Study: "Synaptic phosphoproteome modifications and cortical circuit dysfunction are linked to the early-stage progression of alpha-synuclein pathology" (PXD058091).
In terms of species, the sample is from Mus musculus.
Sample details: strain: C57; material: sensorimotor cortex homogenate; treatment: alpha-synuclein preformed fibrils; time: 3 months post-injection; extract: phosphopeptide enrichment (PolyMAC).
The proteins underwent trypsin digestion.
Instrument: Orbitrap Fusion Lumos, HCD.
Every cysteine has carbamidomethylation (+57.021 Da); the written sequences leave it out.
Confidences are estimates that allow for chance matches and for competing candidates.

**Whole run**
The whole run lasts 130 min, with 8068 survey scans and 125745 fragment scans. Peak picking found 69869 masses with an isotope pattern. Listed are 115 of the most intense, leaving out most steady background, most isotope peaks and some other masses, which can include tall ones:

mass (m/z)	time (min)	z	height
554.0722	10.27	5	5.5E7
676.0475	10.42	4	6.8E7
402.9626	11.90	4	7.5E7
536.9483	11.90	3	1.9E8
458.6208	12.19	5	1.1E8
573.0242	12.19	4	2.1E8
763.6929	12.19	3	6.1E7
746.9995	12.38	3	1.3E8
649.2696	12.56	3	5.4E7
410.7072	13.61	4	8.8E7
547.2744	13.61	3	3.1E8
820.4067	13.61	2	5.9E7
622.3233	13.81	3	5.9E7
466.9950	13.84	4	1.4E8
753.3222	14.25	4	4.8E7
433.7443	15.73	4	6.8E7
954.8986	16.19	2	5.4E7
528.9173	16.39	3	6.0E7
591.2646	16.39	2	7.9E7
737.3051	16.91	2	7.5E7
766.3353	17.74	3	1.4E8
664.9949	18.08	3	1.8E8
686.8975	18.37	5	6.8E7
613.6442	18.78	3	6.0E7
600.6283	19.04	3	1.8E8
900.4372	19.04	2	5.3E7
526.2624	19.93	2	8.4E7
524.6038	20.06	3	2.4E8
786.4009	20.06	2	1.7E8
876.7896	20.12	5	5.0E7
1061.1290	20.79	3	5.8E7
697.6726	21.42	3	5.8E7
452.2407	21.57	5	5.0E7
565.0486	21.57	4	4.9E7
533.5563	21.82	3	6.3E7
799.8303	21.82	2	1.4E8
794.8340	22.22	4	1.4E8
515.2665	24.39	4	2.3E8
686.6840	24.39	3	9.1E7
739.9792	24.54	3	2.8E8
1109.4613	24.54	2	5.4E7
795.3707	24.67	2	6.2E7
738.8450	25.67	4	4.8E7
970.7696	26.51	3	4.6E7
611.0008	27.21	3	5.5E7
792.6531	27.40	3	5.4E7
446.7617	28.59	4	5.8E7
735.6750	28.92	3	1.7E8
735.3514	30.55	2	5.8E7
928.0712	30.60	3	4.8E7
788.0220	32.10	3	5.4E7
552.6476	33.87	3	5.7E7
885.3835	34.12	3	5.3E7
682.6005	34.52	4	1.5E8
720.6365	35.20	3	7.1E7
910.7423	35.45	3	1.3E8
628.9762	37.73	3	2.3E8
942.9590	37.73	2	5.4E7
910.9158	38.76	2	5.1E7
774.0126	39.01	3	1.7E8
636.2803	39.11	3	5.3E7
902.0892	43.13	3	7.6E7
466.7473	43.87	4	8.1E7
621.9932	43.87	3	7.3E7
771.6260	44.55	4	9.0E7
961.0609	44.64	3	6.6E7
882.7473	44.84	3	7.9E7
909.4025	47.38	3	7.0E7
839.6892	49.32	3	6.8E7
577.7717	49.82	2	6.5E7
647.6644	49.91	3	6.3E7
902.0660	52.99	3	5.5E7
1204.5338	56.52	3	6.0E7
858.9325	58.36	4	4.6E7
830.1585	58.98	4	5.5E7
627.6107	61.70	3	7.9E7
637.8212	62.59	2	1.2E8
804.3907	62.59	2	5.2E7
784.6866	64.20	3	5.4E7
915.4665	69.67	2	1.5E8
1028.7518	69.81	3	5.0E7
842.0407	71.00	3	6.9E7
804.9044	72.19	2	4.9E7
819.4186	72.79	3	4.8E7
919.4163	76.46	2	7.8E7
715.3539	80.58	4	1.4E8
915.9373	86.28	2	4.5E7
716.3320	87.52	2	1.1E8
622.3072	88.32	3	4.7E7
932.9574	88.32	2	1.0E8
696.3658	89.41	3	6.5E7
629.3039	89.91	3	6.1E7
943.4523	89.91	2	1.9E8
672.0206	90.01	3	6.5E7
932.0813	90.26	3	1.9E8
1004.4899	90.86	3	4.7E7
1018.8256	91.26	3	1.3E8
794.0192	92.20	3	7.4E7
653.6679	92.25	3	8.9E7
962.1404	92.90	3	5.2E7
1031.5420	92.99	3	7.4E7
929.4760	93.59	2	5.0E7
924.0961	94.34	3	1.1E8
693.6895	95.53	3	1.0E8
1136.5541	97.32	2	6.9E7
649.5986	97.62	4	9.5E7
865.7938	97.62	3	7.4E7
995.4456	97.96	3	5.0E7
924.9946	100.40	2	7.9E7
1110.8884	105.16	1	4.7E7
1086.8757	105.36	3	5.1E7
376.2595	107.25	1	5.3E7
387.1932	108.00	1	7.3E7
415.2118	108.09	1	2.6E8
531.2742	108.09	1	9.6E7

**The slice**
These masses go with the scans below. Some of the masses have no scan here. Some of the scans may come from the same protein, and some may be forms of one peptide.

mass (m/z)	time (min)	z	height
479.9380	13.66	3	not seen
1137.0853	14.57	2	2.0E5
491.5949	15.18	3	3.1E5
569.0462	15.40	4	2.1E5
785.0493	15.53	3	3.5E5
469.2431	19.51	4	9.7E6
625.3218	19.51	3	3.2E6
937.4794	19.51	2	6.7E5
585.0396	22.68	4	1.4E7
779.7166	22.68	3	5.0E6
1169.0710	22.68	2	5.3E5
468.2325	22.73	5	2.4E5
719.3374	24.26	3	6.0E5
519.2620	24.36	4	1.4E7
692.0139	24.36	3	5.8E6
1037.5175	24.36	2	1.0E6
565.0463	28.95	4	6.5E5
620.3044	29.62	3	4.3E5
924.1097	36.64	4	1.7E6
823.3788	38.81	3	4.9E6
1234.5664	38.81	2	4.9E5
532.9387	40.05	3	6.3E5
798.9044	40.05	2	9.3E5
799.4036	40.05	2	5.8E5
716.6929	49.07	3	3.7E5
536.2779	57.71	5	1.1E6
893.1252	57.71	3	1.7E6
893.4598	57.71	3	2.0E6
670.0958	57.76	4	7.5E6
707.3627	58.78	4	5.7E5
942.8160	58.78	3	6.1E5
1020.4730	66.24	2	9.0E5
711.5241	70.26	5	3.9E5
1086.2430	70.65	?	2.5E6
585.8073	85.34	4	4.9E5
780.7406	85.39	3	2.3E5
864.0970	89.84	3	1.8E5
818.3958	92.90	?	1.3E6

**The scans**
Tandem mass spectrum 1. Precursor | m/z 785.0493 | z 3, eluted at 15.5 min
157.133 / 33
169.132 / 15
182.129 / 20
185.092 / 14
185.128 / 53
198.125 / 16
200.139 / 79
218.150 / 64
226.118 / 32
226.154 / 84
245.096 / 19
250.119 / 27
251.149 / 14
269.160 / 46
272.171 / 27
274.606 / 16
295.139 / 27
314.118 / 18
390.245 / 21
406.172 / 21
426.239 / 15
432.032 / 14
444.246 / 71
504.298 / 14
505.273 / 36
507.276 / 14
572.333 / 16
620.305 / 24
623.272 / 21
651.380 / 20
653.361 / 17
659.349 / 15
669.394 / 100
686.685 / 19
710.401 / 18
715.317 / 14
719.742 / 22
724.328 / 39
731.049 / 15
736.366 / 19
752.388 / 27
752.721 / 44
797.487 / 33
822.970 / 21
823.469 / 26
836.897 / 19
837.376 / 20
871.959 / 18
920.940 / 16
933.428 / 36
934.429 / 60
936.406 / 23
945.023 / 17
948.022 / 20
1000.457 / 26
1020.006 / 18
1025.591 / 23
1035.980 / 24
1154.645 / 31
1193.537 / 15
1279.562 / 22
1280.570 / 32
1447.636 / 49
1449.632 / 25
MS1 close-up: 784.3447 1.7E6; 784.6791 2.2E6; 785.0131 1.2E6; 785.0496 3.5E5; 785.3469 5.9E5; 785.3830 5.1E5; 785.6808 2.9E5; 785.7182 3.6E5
Putative IDs: {"AKS[Phospho]PM[Oxidation]PKS[Phospho]PVEEVKPKPEAK": "99%"}
Identified fragments: y(6) at 669.39 | b(2) at 200.14 | y(4) at 444.25 | y(2) at 218.15 | b(3)-H3PO4 at 269.16 | prec-H3PO4^3+i at 752.72 | y(7) at 797.49 | y(10) at 1154.65 | prec-H3PO4^3 at 752.39 | y(15)-H3PO4^2+i at 823.47 | y(9) at 1025.59 | y(7)-H2O^2 at 390.25 | y(15)-H3PO4^2 at 822.97 | b(2)-H2O at 182.13 | y(6)-H2O at 651.38 | y(15)^2 at 871.96 | y(13)-H3PO4^2 at 710.40 | y(17)-H3PO4^2 at 945.02 | y(5) at 572.33 | y(4)-H2O at 426.24 | y(9)-H2O^2 at 504.30

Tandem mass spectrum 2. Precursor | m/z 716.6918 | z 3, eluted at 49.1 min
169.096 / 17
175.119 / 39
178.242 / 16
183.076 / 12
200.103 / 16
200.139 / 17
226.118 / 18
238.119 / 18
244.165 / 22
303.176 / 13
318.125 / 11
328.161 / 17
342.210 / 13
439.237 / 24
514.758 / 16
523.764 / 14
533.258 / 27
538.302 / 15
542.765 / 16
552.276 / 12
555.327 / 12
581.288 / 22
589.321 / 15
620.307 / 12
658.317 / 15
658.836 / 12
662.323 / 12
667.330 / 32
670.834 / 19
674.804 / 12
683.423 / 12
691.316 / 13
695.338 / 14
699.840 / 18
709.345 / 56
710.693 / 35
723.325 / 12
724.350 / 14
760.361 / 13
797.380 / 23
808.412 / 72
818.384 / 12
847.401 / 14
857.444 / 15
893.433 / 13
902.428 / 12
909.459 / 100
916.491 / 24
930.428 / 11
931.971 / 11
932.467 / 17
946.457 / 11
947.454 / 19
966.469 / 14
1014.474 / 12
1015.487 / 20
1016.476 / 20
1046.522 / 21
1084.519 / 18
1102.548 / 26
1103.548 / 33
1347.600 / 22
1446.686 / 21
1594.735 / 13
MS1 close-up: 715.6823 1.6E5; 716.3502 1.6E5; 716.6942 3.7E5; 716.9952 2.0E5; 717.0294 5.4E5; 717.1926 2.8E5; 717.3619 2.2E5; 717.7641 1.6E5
Putative IDs: {"KAQQVFVDEGHTVQFVCR": "99%"}
Identified fragments: y(7) at 909.46 | y(6) at 808.41 | y(5) at 709.35 | y(1) at 175.12 | prec-H2O^3 at 710.69 | y(9) at 1103.55 | b(10) at 1102.55 | b(4)-NH3 at 439.24 | b(8) at 916.49 | y(13)^2 at 797.38 | y(11) at 1347.60 | y(4) at 581.29 | y(12) at 1446.69 | y(8) at 1046.52 | b(12)^2 at 670.83 | internal AQQ at 328.16 | b(2) at 200.14 | internal AQ at 200.10 | b(9)-NH3^2 at 514.76 | b(5)-NH3 at 538.30 | y(16)-NH3^2 at 966.47 | y(8)^2 at 523.76 | y(9)^2 at 552.28 | y(15)-NH3^2 at 902.43 | b(12)-NH3^2 at 662.32 | b(11)^2 at 620.31 | b(5) at 555.33 | y(2)-NH3 at 318.13

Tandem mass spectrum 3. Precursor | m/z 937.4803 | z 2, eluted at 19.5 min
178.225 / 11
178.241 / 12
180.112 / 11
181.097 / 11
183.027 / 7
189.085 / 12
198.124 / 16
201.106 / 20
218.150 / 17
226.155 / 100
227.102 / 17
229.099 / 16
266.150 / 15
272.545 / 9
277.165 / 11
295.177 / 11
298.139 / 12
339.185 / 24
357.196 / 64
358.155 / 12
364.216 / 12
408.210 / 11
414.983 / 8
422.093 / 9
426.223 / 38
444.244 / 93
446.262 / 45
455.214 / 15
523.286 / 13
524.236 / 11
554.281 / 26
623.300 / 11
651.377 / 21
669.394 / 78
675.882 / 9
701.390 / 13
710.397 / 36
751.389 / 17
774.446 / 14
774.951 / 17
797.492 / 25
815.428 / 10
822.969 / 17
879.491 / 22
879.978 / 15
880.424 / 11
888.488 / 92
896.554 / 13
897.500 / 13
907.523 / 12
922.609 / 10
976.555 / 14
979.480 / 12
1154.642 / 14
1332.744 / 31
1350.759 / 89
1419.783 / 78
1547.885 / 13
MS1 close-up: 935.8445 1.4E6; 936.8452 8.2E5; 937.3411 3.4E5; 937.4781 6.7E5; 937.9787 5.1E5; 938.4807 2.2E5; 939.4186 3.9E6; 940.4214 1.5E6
Compared with scan 1, this peptide measures about 479.18 Da lighter. Shared peaks include scan 1's y(2), y(4), y(6), y(7) and y(10).
Putative IDs: {"MPKS[Phospho]PVEEVKPKPEAK": "99%"}
Identified fragments: internal PK at 226.16 | y(4) at 444.24 | prec-H3PO4^2 at 888.49 | y(12) at 1350.76 | y(6) at 669.39 | y(13)-H3PO4 at 1419.78 | b(3) at 357.20 | y(13)-H3PO4^2 at 710.40 | b(12)-H3PO4 at 1332.74 | internal PVEEV at 554.28 | y(7) at 797.49 | b(3)-H2O at 339.19 | y(6)-H2O at 651.38 | a(2) at 201.11 | internal PE at 227.10 | y(15)-H3PO4^2 at 822.97 | y(2) at 218.15 | y(14)-H3PO4^2+i at 774.95 | b(2) at 229.10 | internal PVEE at 455.21 | y(10) at 1154.64 | y(14)-H3PO4^2 at 774.45 | y(14)-H3PO4 at 1547.89 | y(8) at 896.55 | internal PKPEA at 523.29 | b(9)-H3PO4 at 979.48 | internal PEA at 298.14 | b(8)-H3PO4 at 880.42 | b(15)-H3PO4^2 at 815.43 | y(12)^2 at 675.88

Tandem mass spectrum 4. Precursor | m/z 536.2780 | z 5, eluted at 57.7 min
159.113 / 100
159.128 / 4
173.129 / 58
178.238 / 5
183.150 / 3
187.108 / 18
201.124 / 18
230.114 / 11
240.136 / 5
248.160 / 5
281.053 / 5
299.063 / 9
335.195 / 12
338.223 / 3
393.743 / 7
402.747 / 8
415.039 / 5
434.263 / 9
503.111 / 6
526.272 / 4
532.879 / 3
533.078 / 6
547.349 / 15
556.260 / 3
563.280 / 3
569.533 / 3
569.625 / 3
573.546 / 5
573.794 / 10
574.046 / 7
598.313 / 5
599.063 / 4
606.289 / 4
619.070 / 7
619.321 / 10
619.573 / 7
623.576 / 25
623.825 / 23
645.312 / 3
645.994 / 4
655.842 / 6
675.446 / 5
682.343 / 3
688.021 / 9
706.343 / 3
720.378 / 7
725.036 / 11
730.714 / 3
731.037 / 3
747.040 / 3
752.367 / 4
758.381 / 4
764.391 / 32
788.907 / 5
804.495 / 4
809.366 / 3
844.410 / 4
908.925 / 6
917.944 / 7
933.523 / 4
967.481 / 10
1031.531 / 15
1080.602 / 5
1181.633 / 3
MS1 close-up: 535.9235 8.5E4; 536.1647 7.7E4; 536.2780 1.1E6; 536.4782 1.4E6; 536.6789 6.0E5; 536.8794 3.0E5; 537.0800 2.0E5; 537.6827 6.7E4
Putative IDs: {"SVTVTQKVEEHEETFEEKLVSTK": "99%"}
Identified fragments: a(2) at 159.11 | internal VT-CO at 173.13 | y(19)^3 at 764.39 | internal VT at 201.12 | b(2) at 187.11 | y(5) at 547.35 | y(17)^2 at 1031.53 | y(3) at 335.20 | internal TQ at 230.11 | y(16)^2 at 967.48 | y(17)^3 at 688.02 | y(4) at 434.26 | y(7)^2 at 402.75 | y(15)^2 at 917.94 | y(7)-H2O^2 at 393.74 | y(12)^2 at 720.38 | y(15)-H2O^2 at 908.93 | y(11)^2 at 655.84 | prec-NH3^5+i at 533.08 | y(6) at 675.45 | y(13)^2 at 788.91 | y(9) at 1080.60 | b(6)-H2O at 598.31 | y(2) at 248.16 | y(7) at 804.50 | y(8) at 933.52 | y(13)^3 at 526.27 | b(22)^3 at 844.41 | y(18)^3 at 730.71 | y(6)^2 at 338.22 | y(10) at 1181.63 | prec-NH3^5 at 532.88 | y(16)^3 at 645.31

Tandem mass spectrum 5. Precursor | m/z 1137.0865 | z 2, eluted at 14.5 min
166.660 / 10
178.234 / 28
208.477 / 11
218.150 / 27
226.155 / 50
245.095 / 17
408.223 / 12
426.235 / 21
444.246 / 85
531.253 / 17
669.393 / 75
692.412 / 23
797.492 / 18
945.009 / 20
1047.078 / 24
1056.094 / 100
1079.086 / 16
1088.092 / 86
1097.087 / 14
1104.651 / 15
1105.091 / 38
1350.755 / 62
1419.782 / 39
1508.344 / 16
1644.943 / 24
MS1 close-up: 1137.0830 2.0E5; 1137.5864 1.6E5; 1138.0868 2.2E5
Relative to scan 1, this peptide measures about 79.97 Da lighter. Recurring here: that scan's y(2), y(4), y(6) and y(7).
Putative IDs: {"AKSPM[Oxidation]PKS[Phospho]PVEEVKPKPEAK": "90%"}
Identified fragments: prec-H3PO4^2 at 1088.09 | y(4) at 444.25 | y(6) at 669.39 | y(12) at 1350.76 | internal PK at 226.16 | y(13)-H3PO4 at 1419.78 | prec-CH4SO^2 at 1105.09 | y(2) at 218.15 | y(15)-H3PO4 at 1644.94 | b(7)-CH4SO at 692.41 | y(4)-H2O at 426.24 | y(17)-H3PO4^2 at 945.01 | y(7) at 797.49 | b(5) at 531.25 | internal PM[Oxidation] at 245.10

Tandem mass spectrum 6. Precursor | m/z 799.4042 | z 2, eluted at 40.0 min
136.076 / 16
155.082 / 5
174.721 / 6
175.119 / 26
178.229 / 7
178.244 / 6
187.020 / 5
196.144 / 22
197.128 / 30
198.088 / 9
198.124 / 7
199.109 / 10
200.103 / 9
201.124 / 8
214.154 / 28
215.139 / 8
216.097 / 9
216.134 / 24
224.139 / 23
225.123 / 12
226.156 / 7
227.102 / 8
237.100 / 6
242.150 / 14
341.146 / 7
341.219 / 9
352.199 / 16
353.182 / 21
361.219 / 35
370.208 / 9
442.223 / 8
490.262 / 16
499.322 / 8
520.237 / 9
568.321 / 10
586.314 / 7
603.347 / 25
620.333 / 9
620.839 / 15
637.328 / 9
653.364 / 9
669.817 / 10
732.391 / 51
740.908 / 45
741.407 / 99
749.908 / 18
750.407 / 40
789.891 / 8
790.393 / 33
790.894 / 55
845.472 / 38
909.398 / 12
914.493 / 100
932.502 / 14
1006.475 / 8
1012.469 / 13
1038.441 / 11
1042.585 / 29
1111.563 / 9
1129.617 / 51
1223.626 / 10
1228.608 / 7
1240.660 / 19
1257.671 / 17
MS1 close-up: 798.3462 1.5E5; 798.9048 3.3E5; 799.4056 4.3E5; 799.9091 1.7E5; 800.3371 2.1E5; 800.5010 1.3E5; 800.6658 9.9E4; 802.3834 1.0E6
Putative IDs: {"QLQSKS[Phospho]IELESVR at M+1": "99%"}
Identified fragments: y(8)-H3PO4 at 914.49 | prec-NH3^2+i at 790.89 | y(10)-H3PO4 at 1129.62 | y(6) at 732.39 | prec-H3PO4^2+i at 750.41 | y(7) at 845.47 | y(3) at 361.22 | prec-NH3^2 at 790.39 | y(9)-H3PO4 at 1042.59 | a(2) at 214.15 | y(1) at 175.12 | y(5) at 603.35 | internal SK at 216.13 | b(2)-H2O at 224.14 | b(3)-NH3 at 353.18 | prec-H3PO4^2 at 749.91 | y(11)-H3PO4 at 1257.67 | y(4) at 490.26 | b(3)-H2O at 352.20 | b(2) at 242.15 | y(8) at 1012.47 | b(2)-NH3 at 225.12 | y(11)-NH3^2 at 669.82 | internal QS-H2O at 198.09 | b(3) at 370.21 | internal QS at 216.10 | prec-H2O^2 at 789.89 | internal SK-H2O at 198.12 | y(5)-NH3 at 586.31

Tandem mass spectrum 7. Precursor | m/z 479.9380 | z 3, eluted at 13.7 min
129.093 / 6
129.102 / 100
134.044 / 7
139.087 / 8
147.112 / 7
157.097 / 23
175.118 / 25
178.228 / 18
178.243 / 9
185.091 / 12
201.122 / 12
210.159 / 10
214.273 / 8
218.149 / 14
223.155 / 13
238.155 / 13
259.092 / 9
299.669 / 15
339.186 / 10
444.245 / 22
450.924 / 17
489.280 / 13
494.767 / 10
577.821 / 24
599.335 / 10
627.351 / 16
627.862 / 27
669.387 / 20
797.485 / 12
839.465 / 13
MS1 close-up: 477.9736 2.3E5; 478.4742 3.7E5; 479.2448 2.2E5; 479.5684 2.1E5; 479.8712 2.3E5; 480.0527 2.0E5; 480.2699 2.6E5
Against scan 3, the neutral mass is about 436.15 Da lighter. Recurring here: that scan's y(2), y(4), y(6) and y(7).
Putative IDs: {"SPVEEVKPKPEAK": "99%"}
Identified fragments: y(1)-H2O at 129.10 | y(10)^2 at 577.82 | a(2) at 157.10 | y(4) at 444.25 | y(6) at 669.39 | y(12)^3 at 450.92 | y(11)^2 at 627.35 | y(2) at 218.15 | y(7) at 797.49 | y(2)-NH3 at 201.12 | b(2) at 185.09 | y(1) at 147.11

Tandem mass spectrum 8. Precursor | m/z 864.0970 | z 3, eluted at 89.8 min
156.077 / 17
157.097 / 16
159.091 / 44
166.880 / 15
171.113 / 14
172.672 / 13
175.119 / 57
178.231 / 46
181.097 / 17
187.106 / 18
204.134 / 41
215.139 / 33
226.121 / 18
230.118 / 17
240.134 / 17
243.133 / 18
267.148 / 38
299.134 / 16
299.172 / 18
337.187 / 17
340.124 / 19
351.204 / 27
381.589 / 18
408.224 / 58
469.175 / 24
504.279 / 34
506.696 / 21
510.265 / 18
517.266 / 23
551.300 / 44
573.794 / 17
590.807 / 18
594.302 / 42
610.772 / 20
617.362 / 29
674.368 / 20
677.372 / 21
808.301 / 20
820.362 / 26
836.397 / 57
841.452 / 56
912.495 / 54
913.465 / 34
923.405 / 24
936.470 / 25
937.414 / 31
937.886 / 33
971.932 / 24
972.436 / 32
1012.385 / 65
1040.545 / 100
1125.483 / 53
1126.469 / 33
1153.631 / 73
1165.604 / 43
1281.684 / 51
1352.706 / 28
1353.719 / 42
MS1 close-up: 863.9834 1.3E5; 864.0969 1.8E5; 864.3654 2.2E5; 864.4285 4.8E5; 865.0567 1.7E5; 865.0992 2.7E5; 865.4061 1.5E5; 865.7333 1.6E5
Putative IDs: {"SN[Deamidated]HEEEVADLLAQIQASHITVER": "95%"}
Identified fragments: y(9) at 1040.55 | y(10) at 1153.63 | b(9) at 1012.39 | y(1) at 175.12 | y(7) at 841.45 | y(8) at 912.50 | b(10) at 1125.48 | y(11) at 1281.68 | y(12)+i at 1353.72 | y(4) at 504.28 | y(5) at 617.36 | y(12) at 1352.71 | b(4) at 469.18 | b(9)^2 at 506.70 | b(7)-H2O at 808.30 | b(11)-H2O^2 at 610.77 | b(3) at 340.12

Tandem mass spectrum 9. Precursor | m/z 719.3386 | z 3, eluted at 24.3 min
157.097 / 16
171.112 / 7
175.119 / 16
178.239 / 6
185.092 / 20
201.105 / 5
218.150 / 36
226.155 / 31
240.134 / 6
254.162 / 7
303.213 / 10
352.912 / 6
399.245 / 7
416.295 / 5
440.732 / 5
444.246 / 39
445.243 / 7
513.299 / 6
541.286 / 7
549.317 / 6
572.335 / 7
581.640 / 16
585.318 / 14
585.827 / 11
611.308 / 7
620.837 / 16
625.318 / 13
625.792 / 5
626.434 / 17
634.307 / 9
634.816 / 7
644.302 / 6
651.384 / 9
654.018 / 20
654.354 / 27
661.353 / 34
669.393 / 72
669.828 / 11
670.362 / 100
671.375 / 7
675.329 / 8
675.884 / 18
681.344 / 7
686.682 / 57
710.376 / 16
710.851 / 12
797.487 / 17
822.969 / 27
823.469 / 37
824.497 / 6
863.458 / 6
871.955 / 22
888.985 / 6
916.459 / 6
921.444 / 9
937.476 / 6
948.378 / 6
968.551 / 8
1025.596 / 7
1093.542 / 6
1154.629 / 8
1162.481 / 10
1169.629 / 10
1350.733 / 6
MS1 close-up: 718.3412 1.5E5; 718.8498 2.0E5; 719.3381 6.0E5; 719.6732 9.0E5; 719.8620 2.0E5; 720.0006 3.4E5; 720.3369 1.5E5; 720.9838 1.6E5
Putative IDs: {"S[Phospho]PM[Oxidation]PKS[Phospho]PVEEVKPKPEAK at M+2": "99%"}
Identified fragments: y(6) at 669.39 | y(4) at 444.25 | y(15)-H3PO4^2+i at 823.47 | y(2) at 218.15 | y(15)-H3PO4^2 at 822.97 | y(15)^2 at 871.96 | y(12)^2 at 675.88 | y(7) at 797.49 | y(15)^3 at 581.64 | y(6)-H2O at 651.38 | y(10) at 1154.63 | y(9) at 1025.60 | y(5) at 572.34 | y(7)^2 at 399.25 | y(15)-NH3^2 at 863.46 | y(9)^2 at 513.30

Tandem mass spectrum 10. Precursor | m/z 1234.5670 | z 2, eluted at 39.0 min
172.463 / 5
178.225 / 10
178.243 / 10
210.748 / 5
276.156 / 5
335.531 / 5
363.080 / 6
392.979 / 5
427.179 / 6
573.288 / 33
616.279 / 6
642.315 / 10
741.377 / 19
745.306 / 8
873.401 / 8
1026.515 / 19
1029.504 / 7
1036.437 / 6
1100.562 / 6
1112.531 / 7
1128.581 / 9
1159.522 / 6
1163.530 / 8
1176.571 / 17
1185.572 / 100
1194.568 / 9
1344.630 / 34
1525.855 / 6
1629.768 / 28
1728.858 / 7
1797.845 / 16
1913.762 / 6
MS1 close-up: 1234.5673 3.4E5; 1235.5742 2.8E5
Putative IDs: {"GSGREEEKGVVTNGLDVS[Phospho]PAEEK at M+1": "90%"}
Identified fragments: y(5) at 573.29 | y(10)-H3PO4 at 1026.52 | y(7)-H3PO4 at 741.38 | y(6)-H3PO4 at 642.32 | b(11) at 1128.58 | b(7) at 745.31 | b(8) at 873.40 | b(10) at 1029.50 | b(6) at 616.28 | y(2) at 276.16

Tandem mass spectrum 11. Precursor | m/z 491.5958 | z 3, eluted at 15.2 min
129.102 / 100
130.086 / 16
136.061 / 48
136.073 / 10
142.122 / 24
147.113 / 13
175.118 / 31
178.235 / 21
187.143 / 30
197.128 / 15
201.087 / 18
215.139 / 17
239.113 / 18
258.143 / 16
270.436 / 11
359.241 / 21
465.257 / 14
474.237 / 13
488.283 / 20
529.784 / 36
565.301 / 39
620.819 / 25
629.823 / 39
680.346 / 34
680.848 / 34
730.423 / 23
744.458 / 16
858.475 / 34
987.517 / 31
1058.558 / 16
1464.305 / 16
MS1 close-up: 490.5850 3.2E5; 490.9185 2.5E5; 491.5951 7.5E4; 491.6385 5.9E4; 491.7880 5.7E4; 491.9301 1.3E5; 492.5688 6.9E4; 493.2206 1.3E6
Putative IDs: {"LTEAAEQNKEAIR": "99%"}
Identified fragments: y(10)^2 at 565.30 | y(11)^2 at 629.82 | y(9)^2 at 529.78 | y(7) at 858.48 | y(12)^2+i at 680.85 | y(12)^2 at 680.35 | y(1) at 175.12 | y(8) at 987.52 | a(2) at 187.14 | y(11)-H2O^2 at 620.82 | y(6) at 730.42 | y(3) at 359.24 | y(4) at 488.28 | internal EA at 201.09 | b(2) at 215.14 | internal KE at 258.14 | y(9) at 1058.56 | b(2)-H2O at 197.13

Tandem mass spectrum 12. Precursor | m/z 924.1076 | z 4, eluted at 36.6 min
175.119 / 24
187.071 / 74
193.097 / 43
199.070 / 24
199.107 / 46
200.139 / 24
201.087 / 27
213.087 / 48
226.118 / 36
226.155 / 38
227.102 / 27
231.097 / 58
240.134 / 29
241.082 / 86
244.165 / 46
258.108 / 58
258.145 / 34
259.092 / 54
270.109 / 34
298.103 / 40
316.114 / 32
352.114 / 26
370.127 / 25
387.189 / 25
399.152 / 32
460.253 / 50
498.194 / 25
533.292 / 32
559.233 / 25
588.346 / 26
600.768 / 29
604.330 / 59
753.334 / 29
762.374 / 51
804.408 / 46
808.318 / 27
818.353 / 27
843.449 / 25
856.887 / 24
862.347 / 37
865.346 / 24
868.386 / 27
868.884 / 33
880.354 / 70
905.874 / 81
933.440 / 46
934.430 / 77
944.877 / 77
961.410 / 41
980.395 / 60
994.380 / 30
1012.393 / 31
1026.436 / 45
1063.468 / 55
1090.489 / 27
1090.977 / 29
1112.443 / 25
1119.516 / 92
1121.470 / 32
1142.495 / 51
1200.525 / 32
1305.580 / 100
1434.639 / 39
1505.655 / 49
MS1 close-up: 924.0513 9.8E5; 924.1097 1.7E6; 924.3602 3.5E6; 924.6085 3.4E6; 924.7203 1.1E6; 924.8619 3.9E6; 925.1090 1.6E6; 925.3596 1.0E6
Putative IDs: {"EGSS[Phospho]EKDEGEQEEEEGETEAEGEGEEAEAKEEK": "55%", "EGS[Phospho]SEKDEGEQEEEEGETEAEGEGEEAEAKEEK": "35%"}
Same sequence; the site is what is uncertain.
Identified fragments, taking the likeliest candidate: y(12) at 1305.58 | y(10) at 1119.52 | b(2) at 187.07 | y(5) at 604.33 | internal AEG at 258.11 | y(14) at 1505.66 | y(7) at 804.41 | y(18)^2 at 961.41 | internal EGE-H2O at 298.10 | y(2)-H2O at 258.15 | y(16)^2+i at 868.88 | internal EGE at 316.11 | y(4) at 533.29 | y(14)^2 at 753.33 | y(16)^2 at 868.39 | y(3)-H2O at 387.19

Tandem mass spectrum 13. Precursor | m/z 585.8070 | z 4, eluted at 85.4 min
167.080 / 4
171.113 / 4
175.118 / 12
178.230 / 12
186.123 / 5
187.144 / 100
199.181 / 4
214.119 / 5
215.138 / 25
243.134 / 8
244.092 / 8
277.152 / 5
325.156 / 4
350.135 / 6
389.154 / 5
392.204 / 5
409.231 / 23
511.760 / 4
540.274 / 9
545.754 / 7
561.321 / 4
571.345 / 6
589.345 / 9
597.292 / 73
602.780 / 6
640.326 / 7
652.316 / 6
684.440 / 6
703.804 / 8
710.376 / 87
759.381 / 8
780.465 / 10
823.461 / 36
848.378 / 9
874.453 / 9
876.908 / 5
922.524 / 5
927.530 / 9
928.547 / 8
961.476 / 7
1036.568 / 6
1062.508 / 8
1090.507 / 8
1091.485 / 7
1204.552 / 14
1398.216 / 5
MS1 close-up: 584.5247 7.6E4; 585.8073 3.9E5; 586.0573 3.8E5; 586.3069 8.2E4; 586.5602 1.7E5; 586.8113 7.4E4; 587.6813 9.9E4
Putative IDs: {"TIIDKSSEMGIENVILGMPHR": "99%"}
Identified fragments: a(2) at 187.14 | y(6) at 710.38 | y(5) at 597.29 | y(7) at 823.46 | b(2) at 215.14 | y(3) at 409.23 | y(1) at 175.12 | y(4) at 540.27 | b(8) at 874.45 | internal IE at 243.13 | b(10) at 1062.51 | internal EN at 244.09 | b(14)^2 at 759.38 | b(5) at 571.35 | y(9) at 1036.57 | y(8) at 922.52 | internal NV at 214.12 | internal NV-CO at 186.12 | y(3)-NH3 at 392.20 | internal GI at 171.11

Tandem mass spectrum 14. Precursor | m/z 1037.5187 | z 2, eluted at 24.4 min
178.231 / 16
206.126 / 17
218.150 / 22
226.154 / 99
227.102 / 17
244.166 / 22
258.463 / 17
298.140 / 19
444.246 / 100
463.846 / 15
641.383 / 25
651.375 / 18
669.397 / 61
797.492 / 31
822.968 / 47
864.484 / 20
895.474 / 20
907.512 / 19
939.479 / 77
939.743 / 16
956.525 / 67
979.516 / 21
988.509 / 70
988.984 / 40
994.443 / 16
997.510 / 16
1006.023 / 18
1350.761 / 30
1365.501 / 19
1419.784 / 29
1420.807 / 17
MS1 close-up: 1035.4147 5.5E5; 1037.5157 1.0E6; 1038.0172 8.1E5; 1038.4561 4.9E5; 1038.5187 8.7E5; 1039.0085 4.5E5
Compared with scan 5, this peptide measures about 199.14 Da lighter. Recurring here: scan 5's y(2), y(4), y(6), y(7) and y(12).
Putative IDs: {"SPM[Oxidation]PKS[Phospho]PVEEVKPKPEAK": "85%"}
Identified fragments: y(4) at 444.25 | y(6) at 669.40 | y(15)-H3PO4^2 at 822.97 | y(7) at 797.49 | y(12) at 1350.76 | y(13)-H3PO4 at 1419.78 | y(2) at 218.15 | internal PEA at 298.14 | y(6)-H2O at 651.38

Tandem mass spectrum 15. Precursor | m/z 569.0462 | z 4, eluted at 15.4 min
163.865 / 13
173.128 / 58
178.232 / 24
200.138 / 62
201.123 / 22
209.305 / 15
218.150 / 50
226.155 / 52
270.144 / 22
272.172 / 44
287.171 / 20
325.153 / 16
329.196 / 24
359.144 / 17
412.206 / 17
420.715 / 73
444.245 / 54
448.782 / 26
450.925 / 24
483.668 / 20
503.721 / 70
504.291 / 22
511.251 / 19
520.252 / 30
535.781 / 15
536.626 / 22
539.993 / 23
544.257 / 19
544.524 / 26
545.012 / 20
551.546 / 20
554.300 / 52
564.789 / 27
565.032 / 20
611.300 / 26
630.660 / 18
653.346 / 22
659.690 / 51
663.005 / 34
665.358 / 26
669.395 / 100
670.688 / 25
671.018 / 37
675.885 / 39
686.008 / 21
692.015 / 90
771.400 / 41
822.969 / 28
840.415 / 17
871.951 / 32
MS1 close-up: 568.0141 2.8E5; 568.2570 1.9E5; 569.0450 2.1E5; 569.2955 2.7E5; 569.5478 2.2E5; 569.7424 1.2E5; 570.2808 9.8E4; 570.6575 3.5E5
The same neutral mass as scan 5, at another charge. The peaks in common include scan 5's y(2), y(4) and y(6).
Putative IDs: {"AKSPM[Oxidation]PKS[Phospho]PVEEVKPKPEAK": "90%"}
Identified fragments: y(6) at 669.40 | y(18)^3 at 692.02 | b(2) at 200.14 | y(4) at 444.25 | internal PK at 226.16 | y(2) at 218.15 | y(12)^2 at 675.89 | y(17)^3 at 663.01 | y(15)^2 at 871.95 | y(15)-H3PO4^2 at 822.97 | prec-NH3^4 at 564.79 | y(8)^2 at 448.78 | y(12)^3 at 450.93 | y(2)-NH3 at 201.12 | y(9)-H2O^2 at 504.29 | b(3)-NH3 at 270.14 | b(18)^3 at 686.01 | b(3) at 287.17 | y(16)^3 at 630.66

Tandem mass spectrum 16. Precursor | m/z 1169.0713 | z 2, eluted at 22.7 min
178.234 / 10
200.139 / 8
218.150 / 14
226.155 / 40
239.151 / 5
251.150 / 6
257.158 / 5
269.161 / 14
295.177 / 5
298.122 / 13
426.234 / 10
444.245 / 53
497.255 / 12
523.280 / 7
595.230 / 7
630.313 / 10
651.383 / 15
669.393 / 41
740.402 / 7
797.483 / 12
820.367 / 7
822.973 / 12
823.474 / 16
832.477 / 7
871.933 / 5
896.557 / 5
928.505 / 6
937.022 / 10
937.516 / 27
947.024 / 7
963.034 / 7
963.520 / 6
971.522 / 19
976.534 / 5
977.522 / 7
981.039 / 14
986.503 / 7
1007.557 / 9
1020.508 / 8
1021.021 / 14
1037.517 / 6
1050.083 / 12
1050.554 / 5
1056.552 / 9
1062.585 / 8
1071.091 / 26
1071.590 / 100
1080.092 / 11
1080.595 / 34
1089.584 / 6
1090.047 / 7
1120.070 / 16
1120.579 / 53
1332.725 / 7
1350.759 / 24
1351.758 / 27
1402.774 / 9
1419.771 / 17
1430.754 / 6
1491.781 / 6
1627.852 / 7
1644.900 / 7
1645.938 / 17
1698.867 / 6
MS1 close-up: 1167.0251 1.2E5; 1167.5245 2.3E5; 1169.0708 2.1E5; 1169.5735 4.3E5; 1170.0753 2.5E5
Compared with scan 1, this peptide measures about 16.00 Da lighter. Shared peaks include that scan's b(2), y(2), y(4), y(6) and y(7).
Putative IDs: {"AKS[Phospho]PMPKS[Phospho]PVEEVKPKPEAK": "99%"}
Identified fragments: y(4) at 444.25 | y(6) at 669.39 | y(12)+i at 1351.76 | y(12) at 1350.76 | y(13)-H3PO4 at 1419.77 | prec-H3PO4^2 at 1120.07 | y(15)-H3PO4^2+i at 823.47 | y(6)-H2O at 651.38 | b(3)-H3PO4 at 269.16 | y(2) at 218.15 | y(7) at 797.48 | b(5)-H3PO4 at 497.26 | y(15)-H3PO4^2 at 822.97 | y(17)-H3PO4^2 at 937.02 | y(4)-H2O at 426.23 | b(2) at 200.14 | y(18)-H3PO4^2 at 1020.51 | b(7) at 820.37 | y(14)-H2O at 1627.85 | b(5) at 595.23 | y(8) at 896.56

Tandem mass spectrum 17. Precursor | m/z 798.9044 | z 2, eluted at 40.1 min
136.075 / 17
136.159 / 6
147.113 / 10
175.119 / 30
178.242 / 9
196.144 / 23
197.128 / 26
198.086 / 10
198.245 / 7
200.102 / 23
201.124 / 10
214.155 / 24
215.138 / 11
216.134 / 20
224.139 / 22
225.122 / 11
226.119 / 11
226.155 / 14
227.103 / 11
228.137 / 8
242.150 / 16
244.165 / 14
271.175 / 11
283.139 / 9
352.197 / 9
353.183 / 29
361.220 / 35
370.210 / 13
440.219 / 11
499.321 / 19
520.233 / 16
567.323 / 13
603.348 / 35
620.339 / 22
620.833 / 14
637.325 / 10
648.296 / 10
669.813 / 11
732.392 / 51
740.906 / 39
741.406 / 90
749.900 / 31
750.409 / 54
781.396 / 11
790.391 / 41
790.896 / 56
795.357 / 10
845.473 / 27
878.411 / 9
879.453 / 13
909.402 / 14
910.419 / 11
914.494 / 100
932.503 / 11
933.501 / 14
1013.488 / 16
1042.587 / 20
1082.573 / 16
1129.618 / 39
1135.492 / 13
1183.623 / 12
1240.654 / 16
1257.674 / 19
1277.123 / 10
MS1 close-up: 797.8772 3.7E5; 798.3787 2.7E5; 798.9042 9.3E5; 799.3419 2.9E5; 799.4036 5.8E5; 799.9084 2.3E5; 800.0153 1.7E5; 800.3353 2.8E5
Putative IDs: {"QLQSKS[Phospho]IELESVR": "99%"}
Identified fragments: y(8)-H3PO4 at 914.49 | prec-NH3^2+i at 790.90 | y(6) at 732.39 | prec-NH3^2 at 790.39 | y(10)-H3PO4 at 1129.62 | y(3) at 361.22 | y(5) at 603.35 | y(1) at 175.12 | b(3)-NH3 at 353.18 | y(7) at 845.47 | a(2) at 214.16 | b(2)-H2O at 224.14 | internal SK at 216.13 | y(9)-H3PO4 at 1042.59 | y(11)-H3PO4 at 1257.67 | b(2) at 242.15 | b(3) at 370.21 | b(5)-H2O at 567.32 | y(11)-NH3^2 at 669.81 | b(4)-NH3 at 440.22 | b(2)-NH3 at 225.12 | b(3)-H2O at 352.20

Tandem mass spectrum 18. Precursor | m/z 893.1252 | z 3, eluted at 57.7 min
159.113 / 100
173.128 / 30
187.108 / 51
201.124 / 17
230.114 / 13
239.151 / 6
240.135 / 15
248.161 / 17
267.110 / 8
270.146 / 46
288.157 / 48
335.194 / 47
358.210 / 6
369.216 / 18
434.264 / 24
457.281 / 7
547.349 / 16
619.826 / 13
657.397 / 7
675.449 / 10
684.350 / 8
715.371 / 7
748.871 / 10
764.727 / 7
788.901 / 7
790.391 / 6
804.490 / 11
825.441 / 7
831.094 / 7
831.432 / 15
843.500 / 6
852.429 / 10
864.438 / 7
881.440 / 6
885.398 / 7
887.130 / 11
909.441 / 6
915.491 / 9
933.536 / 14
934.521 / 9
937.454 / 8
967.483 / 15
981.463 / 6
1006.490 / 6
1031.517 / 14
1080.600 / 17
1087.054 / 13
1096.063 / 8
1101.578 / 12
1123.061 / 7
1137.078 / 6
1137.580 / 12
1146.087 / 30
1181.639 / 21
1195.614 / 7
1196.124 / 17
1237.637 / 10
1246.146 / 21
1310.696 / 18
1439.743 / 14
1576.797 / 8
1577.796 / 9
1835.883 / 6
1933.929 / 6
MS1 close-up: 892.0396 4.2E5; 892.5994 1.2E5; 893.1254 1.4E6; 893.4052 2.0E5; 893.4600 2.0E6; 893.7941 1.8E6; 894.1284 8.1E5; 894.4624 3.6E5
Same neutral mass as scan 4, at another charge and at about the same time. Recurring here: that scan's y(6), y(7), y(8), y(9), y(10), y(13)^2, y(16)^2 and y(17)^2.
Putative IDs: {"SVTVTQKVEEHEETFEEKLVSTK": "99%"}
Identified fragments: a(2) at 159.11 | b(2) at 187.11 | b(3) at 288.16 | y(3) at 335.19 | b(3)-H2O at 270.15 | internal VT-CO at 173.13 | y(19)^2 at 1146.09 | y(4) at 434.26 | y(10) at 1181.64 | y(21)^2 at 1246.15 | y(11) at 1310.70 | b(4)-H2O at 369.22 | internal VT at 201.12 | y(9) at 1080.60 | y(2) at 248.16 | y(20)^2+i at 1196.12 | y(5) at 547.35 | y(21)^3+i at 831.43 | y(16)^2 at 967.48 | y(17)^2 at 1031.52 | y(8) at 933.54 | y(12) at 1439.74 | internal TQ at 230.11 | y(18)-NH3^2 at 1087.05 | b(11)^2 at 619.83 | b(10) at 1101.58 | y(19)-NH3^2 at 1137.58 | prec-H2O^3 at 887.13 | y(7) at 804.49 | b(13)^2 at 748.87 | y(6) at 675.45 | y(21)-NH3^2 at 1237.64 | y(13)+i at 1577.80 | b(12)^2 at 684.35 | internal EH at 267.11 | y(13) at 1576.80 | b(16)^2 at 937.45 | y(20)^2 at 1195.61 | y(13)^2 at 788.90 | y(21)^3 at 831.09 | internal VTQK at 457.28 | y(15)-NH3^2 at 909.44 | y(19)-H2O^2 at 1137.08 | b(14)-H2O^2 at 790.39 | b(8) at 843.50 | internal TQK at 358.21 | y(16) at 1933.93

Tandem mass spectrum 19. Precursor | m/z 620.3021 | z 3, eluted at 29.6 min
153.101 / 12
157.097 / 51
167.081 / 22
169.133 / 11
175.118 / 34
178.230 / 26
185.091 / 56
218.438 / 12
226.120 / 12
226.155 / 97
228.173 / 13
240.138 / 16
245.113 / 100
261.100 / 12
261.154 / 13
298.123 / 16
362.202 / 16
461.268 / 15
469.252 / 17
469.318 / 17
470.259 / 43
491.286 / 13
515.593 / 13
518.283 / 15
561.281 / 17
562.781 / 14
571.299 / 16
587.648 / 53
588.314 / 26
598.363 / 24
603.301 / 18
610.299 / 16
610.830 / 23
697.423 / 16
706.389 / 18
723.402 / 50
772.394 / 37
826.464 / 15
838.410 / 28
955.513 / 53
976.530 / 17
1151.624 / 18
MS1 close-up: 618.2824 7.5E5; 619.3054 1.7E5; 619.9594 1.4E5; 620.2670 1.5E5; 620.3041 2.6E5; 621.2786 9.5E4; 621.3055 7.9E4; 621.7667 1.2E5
Putative IDs: {"SPMPKS[Phospho]PVEEVKPKPE": "99%"}
Identified fragments: y(2) at 245.11 | internal PK at 226.16 | b(2) at 185.09 | prec-H3PO4^3 at 587.65 | y(8) at 955.51 | a(2) at 157.10 | y(13)-H3PO4^2 at 723.40 | y(4) at 470.26 | y(13)^2 at 772.39 | y(5) at 598.36 | y(11)-H3PO4^2 at 610.83 | b(2)-H2O at 167.08 | y(10) at 1151.62 | y(8)-H2O^2 at 469.25 | b(3)-H2O at 298.12 | b(6)-H3PO4 at 610.30 | y(6) at 697.42 | y(7) at 826.46

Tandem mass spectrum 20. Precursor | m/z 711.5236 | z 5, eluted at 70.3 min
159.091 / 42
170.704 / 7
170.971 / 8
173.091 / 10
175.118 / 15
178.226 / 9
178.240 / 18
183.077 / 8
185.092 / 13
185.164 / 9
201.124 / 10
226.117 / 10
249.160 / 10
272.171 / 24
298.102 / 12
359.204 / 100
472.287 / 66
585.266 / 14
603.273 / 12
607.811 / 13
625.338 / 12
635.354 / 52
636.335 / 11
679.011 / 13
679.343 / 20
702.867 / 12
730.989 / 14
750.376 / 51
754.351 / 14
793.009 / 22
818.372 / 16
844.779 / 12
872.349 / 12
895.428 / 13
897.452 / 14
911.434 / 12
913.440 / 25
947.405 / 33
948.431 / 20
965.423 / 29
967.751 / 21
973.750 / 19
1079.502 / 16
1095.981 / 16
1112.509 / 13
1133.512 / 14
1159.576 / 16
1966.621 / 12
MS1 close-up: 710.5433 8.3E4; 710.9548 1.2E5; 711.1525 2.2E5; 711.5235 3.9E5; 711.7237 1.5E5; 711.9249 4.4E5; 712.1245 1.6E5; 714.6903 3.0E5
Putative IDs: {"EAEKYSGAELVWCQEEHKNMGYYDYISPR at M+1": "50%", "EAEKYSGAELVWCQEEHKN[Deamidated]MGYYDYISPR": "40%"}
A deamidated peptide is hard to tell from a heavier isotope of the unmodified one.
Identified fragments, taking the likeliest candidate: y(3) at 359.20 | y(4) at 472.29 | y(5) at 635.35 | y(6) at 750.38 | immonium W at 159.09 | b(9)-H2O at 947.41 | b(9) at 965.42 | y(7) at 913.44 | y(2) at 272.17 | b(8)-H2O at 818.37 | y(1) at 175.12 | y(9) at 1133.51 | internal SP at 185.09 | y(7)-H2O at 895.43 | b(5)-H2O at 603.27 | internal IS at 201.12 | a(2) at 173.09 | b(2)-H2O at 183.08

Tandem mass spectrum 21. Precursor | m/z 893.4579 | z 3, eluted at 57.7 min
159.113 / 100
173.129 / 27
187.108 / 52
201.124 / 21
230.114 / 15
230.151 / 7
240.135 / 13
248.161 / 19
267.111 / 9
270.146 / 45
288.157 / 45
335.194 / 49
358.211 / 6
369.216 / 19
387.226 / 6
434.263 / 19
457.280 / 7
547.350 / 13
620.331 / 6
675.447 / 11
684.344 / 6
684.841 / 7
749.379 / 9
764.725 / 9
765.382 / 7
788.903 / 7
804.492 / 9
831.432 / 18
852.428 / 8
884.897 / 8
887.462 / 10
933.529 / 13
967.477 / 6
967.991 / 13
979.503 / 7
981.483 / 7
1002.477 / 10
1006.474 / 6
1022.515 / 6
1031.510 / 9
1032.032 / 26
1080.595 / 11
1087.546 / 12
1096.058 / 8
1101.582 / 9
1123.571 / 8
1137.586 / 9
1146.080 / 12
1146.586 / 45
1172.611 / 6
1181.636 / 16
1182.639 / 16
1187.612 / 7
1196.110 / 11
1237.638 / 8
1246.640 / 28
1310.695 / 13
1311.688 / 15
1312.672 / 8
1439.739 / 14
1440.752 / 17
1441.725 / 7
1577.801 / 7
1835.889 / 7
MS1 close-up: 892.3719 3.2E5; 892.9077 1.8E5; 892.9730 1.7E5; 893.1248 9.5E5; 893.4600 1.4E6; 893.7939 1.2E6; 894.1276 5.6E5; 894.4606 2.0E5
Putative IDs: {"SVTVTQ[Deamidated]KVEEHEETFEEKLVSTK": "45%", "SVTVTQKVEEHEETFEEKLVSTK at M+1": "40%"}
A deamidated peptide is hard to tell from a heavier isotope of the unmodified one.
Identified fragments, taking the likeliest candidate: a(2) at 159.11 | b(2) at 187.11 | y(3) at 335.19 | b(3)-H2O at 270.15 | y(19)^2 at 1146.59 | b(3) at 288.16 | y(21)^2 at 1246.64 | internal VT-CO at 173.13 | internal VT at 201.12 | y(4) at 434.26 | b(4)-H2O at 369.22 | y(2) at 248.16 | y(12)+i at 1440.75 | y(10)+i at 1182.64 | y(10) at 1181.64 | y(11)+i at 1311.69 | y(12) at 1439.74 | y(5) at 547.35 | y(8) at 933.53 | y(11) at 1310.70 | y(18)-NH3^2 at 1087.55 | y(6) at 675.45 | y(20)^2 at 1196.11 | y(9) at 1080.60 | prec-H2O^3 at 887.46 | b(17)^2 at 1002.48 | y(7) at 804.49 | y(19)-H2O^2 at 1137.59 | y(17)^2 at 1031.51 | internal EH at 267.11 | y(21)-H2O^2 at 1237.64 | y(18)^2 at 1096.06 | y(2)-H2O at 230.15 | b(12)^2 at 684.84 | y(20)-NH3^2 at 1187.61 | y(13)^2 at 788.90 | b(4) at 387.23 | y(16)^2 at 967.48 | b(11)^2 at 620.33 | b(20)^2 at 1172.61 | y(17)-H2O^2 at 1022.52

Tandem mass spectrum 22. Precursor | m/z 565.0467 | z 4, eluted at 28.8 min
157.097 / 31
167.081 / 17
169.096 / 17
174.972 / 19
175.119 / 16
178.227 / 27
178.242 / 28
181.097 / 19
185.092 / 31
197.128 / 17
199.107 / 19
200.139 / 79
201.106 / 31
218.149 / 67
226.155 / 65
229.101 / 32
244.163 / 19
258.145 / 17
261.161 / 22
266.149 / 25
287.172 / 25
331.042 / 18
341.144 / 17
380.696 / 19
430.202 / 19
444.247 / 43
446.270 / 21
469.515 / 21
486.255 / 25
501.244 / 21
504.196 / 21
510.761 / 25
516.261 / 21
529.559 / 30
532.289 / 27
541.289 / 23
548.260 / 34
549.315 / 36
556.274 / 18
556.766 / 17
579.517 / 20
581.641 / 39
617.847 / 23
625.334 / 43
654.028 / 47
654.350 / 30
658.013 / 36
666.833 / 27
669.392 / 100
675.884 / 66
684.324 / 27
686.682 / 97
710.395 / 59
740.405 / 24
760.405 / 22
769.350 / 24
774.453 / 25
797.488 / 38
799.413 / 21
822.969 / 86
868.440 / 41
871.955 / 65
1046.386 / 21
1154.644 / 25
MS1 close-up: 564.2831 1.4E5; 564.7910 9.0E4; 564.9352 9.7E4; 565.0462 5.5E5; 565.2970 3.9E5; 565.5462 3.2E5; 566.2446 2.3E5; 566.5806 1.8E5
Relative to scan 16, the neutral mass is about 79.97 Da lighter. Shared peaks include that scan's b(2), y(2), y(4), y(6) and y(7). Shifted by that mass: that scan's b(7) to 740.41.
Putative IDs: {"AKSPMPKS[Phospho]PVEEVKPKPEAK": "99%"}
Identified fragments: y(6) at 669.39 | y(18)^3 at 686.68 | y(15)-H3PO4^2 at 822.97 | b(2) at 200.14 | y(2) at 218.15 | y(12)^2 at 675.88 | internal PK at 226.16 | y(15)^2 at 871.96 | y(13)-H3PO4^2 at 710.40 | y(4) at 444.25 | y(15)^3 at 581.64 | y(7) at 797.49 | internal PM at 229.10 | internal SP-CO at 157.10 | internal PM-CO at 201.11 | internal SP at 185.09 | b(3) at 287.17 | y(10) at 1154.64 | internal EEVK at 486.26 | b(7) at 740.41 | internal SP-H2O at 167.08 | internal PV at 197.13

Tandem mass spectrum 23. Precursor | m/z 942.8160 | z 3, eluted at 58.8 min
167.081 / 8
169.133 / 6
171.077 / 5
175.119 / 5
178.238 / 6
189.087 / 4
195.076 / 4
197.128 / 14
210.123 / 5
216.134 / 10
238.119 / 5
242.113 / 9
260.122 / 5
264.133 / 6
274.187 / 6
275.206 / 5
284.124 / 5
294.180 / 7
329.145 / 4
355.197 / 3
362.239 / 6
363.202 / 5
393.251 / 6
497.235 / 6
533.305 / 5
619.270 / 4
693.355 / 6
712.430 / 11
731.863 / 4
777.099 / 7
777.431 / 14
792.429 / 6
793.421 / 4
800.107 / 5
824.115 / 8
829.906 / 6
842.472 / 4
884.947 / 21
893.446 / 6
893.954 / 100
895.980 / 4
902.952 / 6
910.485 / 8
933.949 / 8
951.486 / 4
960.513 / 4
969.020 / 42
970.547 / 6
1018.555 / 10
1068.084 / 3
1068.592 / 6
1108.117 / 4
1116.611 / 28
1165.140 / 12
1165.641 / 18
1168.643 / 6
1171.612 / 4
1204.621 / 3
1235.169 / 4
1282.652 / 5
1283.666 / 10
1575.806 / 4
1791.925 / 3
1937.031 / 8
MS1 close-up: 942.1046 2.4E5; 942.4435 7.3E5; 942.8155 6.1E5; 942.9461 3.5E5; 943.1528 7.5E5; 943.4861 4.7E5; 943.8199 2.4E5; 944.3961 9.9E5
Putative IDs: {"TSAAS[Phospho]PPVVPSAEQPRPIVEEELSKK": "90%"}
Identified fragments: y(17)^2 at 969.02 | y(20)^2 at 1116.61 | y(21)^2+i at 1165.64 | y(21)^2 at 1165.14 | y(18)^2 at 1018.56 | b(3)-H2O at 242.11 | y(17) at 1937.03 | internal PPV at 294.18 | b(8)-H3PO4 at 693.36 | internal PPVV at 393.25 | y(3) at 362.24 | y(19)^2+i at 1068.59 | b(9)-H3PO4 at 792.43 | b(6)-H3PO4 at 497.24 | y(2) at 275.21 | b(2)-H2O at 171.08 | b(3) at 260.12 | y(17)-NH3^2 at 960.51 | y(23)-H3PO4^2 at 1235.17 | b(2) at 189.09 | internal AEQ at 329.15 | internal VPSA at 355.20 | y(19)^2 at 1068.08

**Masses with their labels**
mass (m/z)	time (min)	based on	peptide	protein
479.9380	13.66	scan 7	SPVEEVKPKPEAK	Nefm
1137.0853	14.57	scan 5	AKSPM[Oxidation]PKS[Phospho]PVEEVKPKPEAK	Nefm
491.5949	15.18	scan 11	LTEAAEQNKEAIR	Nefm
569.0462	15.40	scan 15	AKSPM[Oxidation]PKS[Phospho]PVEEVKPKPEAK	Nefm
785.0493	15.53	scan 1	AKS[Phospho]PM[Oxidation]PKS[Phospho]PVEEVKPKPEAK	Nefm
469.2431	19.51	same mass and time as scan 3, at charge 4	MPKS[Phospho]PVEEVKPKPEAK	Nefm
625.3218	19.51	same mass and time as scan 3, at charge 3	MPKS[Phospho]PVEEVKPKPEAK	Nefm
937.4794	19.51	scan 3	MPKS[Phospho]PVEEVKPKPEAK	Nefm
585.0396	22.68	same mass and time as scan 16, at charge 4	AKS[Phospho]PMPKS[Phospho]PVEEVKPKPEAK	Nefm
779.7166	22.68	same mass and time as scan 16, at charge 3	AKS[Phospho]PMPKS[Phospho]PVEEVKPKPEAK	Nefm
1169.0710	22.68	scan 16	AKS[Phospho]PMPKS[Phospho]PVEEVKPKPEAK	Nefm
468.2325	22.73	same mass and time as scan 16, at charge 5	AKS[Phospho]PMPKS[Phospho]PVEEVKPKPEAK	Nefm
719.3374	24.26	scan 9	S[Phospho]PM[Oxidation]PKS[Phospho]PVEEVKPKPEAK at M+2	Nefm
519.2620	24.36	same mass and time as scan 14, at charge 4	SPM[Oxidation]PKS[Phospho]PVEEVKPKPEAK	Nefm
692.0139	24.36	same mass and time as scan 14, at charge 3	SPM[Oxidation]PKS[Phospho]PVEEVKPKPEAK	Nefm
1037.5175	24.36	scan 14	SPM[Oxidation]PKS[Phospho]PVEEVKPKPEAK	Nefm
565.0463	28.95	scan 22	AKSPMPKS[Phospho]PVEEVKPKPEAK	Nefm
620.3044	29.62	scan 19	SPMPKS[Phospho]PVEEVKPKPE	Nefm
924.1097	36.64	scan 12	EGSS[Phospho]EKDEGEQEEEEGETEAEGEGEEAEAKEEK (site uncertain)	Nefm
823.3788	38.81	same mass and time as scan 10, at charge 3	GSGREEEKGVVTNGLDVS[Phospho]PAEEK at M+1	Nefm
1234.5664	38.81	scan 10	GSGREEEKGVVTNGLDVS[Phospho]PAEEK at M+1	Nefm
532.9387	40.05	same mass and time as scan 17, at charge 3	QLQSKS[Phospho]IELESVR	Nefm
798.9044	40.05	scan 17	QLQSKS[Phospho]IELESVR	Nefm
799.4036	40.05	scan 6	QLQSKS[Phospho]IELESVR at M+1	Nefm
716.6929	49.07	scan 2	KAQQVFVDEGHTVQFVCR	Lingo1
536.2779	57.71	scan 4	SVTVTQKVEEHEETFEEKLVSTK	Nefm
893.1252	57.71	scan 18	SVTVTQKVEEHEETFEEKLVSTK	Nefm
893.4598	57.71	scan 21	SVTVTQ[Deamidated]KVEEHEETFEEKLVSTK (uncertain)	Nefm
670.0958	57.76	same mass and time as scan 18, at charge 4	SVTVTQKVEEHEETFEEKLVSTK	Nefm
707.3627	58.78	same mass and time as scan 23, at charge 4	TSAAS[Phospho]PPVVPSAEQPRPIVEEELSKK	Ppp1r2
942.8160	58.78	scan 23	TSAAS[Phospho]PPVVPSAEQPRPIVEEELSKK	Ppp1r2
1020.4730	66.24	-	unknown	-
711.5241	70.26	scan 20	EAEKYSGAELVWCQEEHKNMGYYDYISPR at M+1 (uncertain)	Ogdhl
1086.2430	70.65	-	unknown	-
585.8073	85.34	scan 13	TIIDKSSEMGIENVILGMPHR	Ogdhl
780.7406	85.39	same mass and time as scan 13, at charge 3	TIIDKSSEMGIENVILGMPHR	Ogdhl
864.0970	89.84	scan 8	SN[Deamidated]HEEEVADLLAQIQASHITVER	Nefm
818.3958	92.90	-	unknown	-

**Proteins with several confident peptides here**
- Scans 1, 3, 4, 5, 6, 7, 8, 9, 10, 11, 12, 14, 15, 16, 17, 18, 19, 21 and 22: 11 peptides of Neurofilament medium polypeptide (Nefm, P08553). These scans cover residues 234-256, 297-309, 321-333, 548-580, 603-622, 752-774 and 808-830 of its 848 residues.
- Scans 13 and 20: 2 peptides of 2-oxoglutarate dehydrogenase-like, mitochondrial (Ogdhl, E9Q7L0). These scans cover residues 298-318 and 949-977 of its 1029 residues.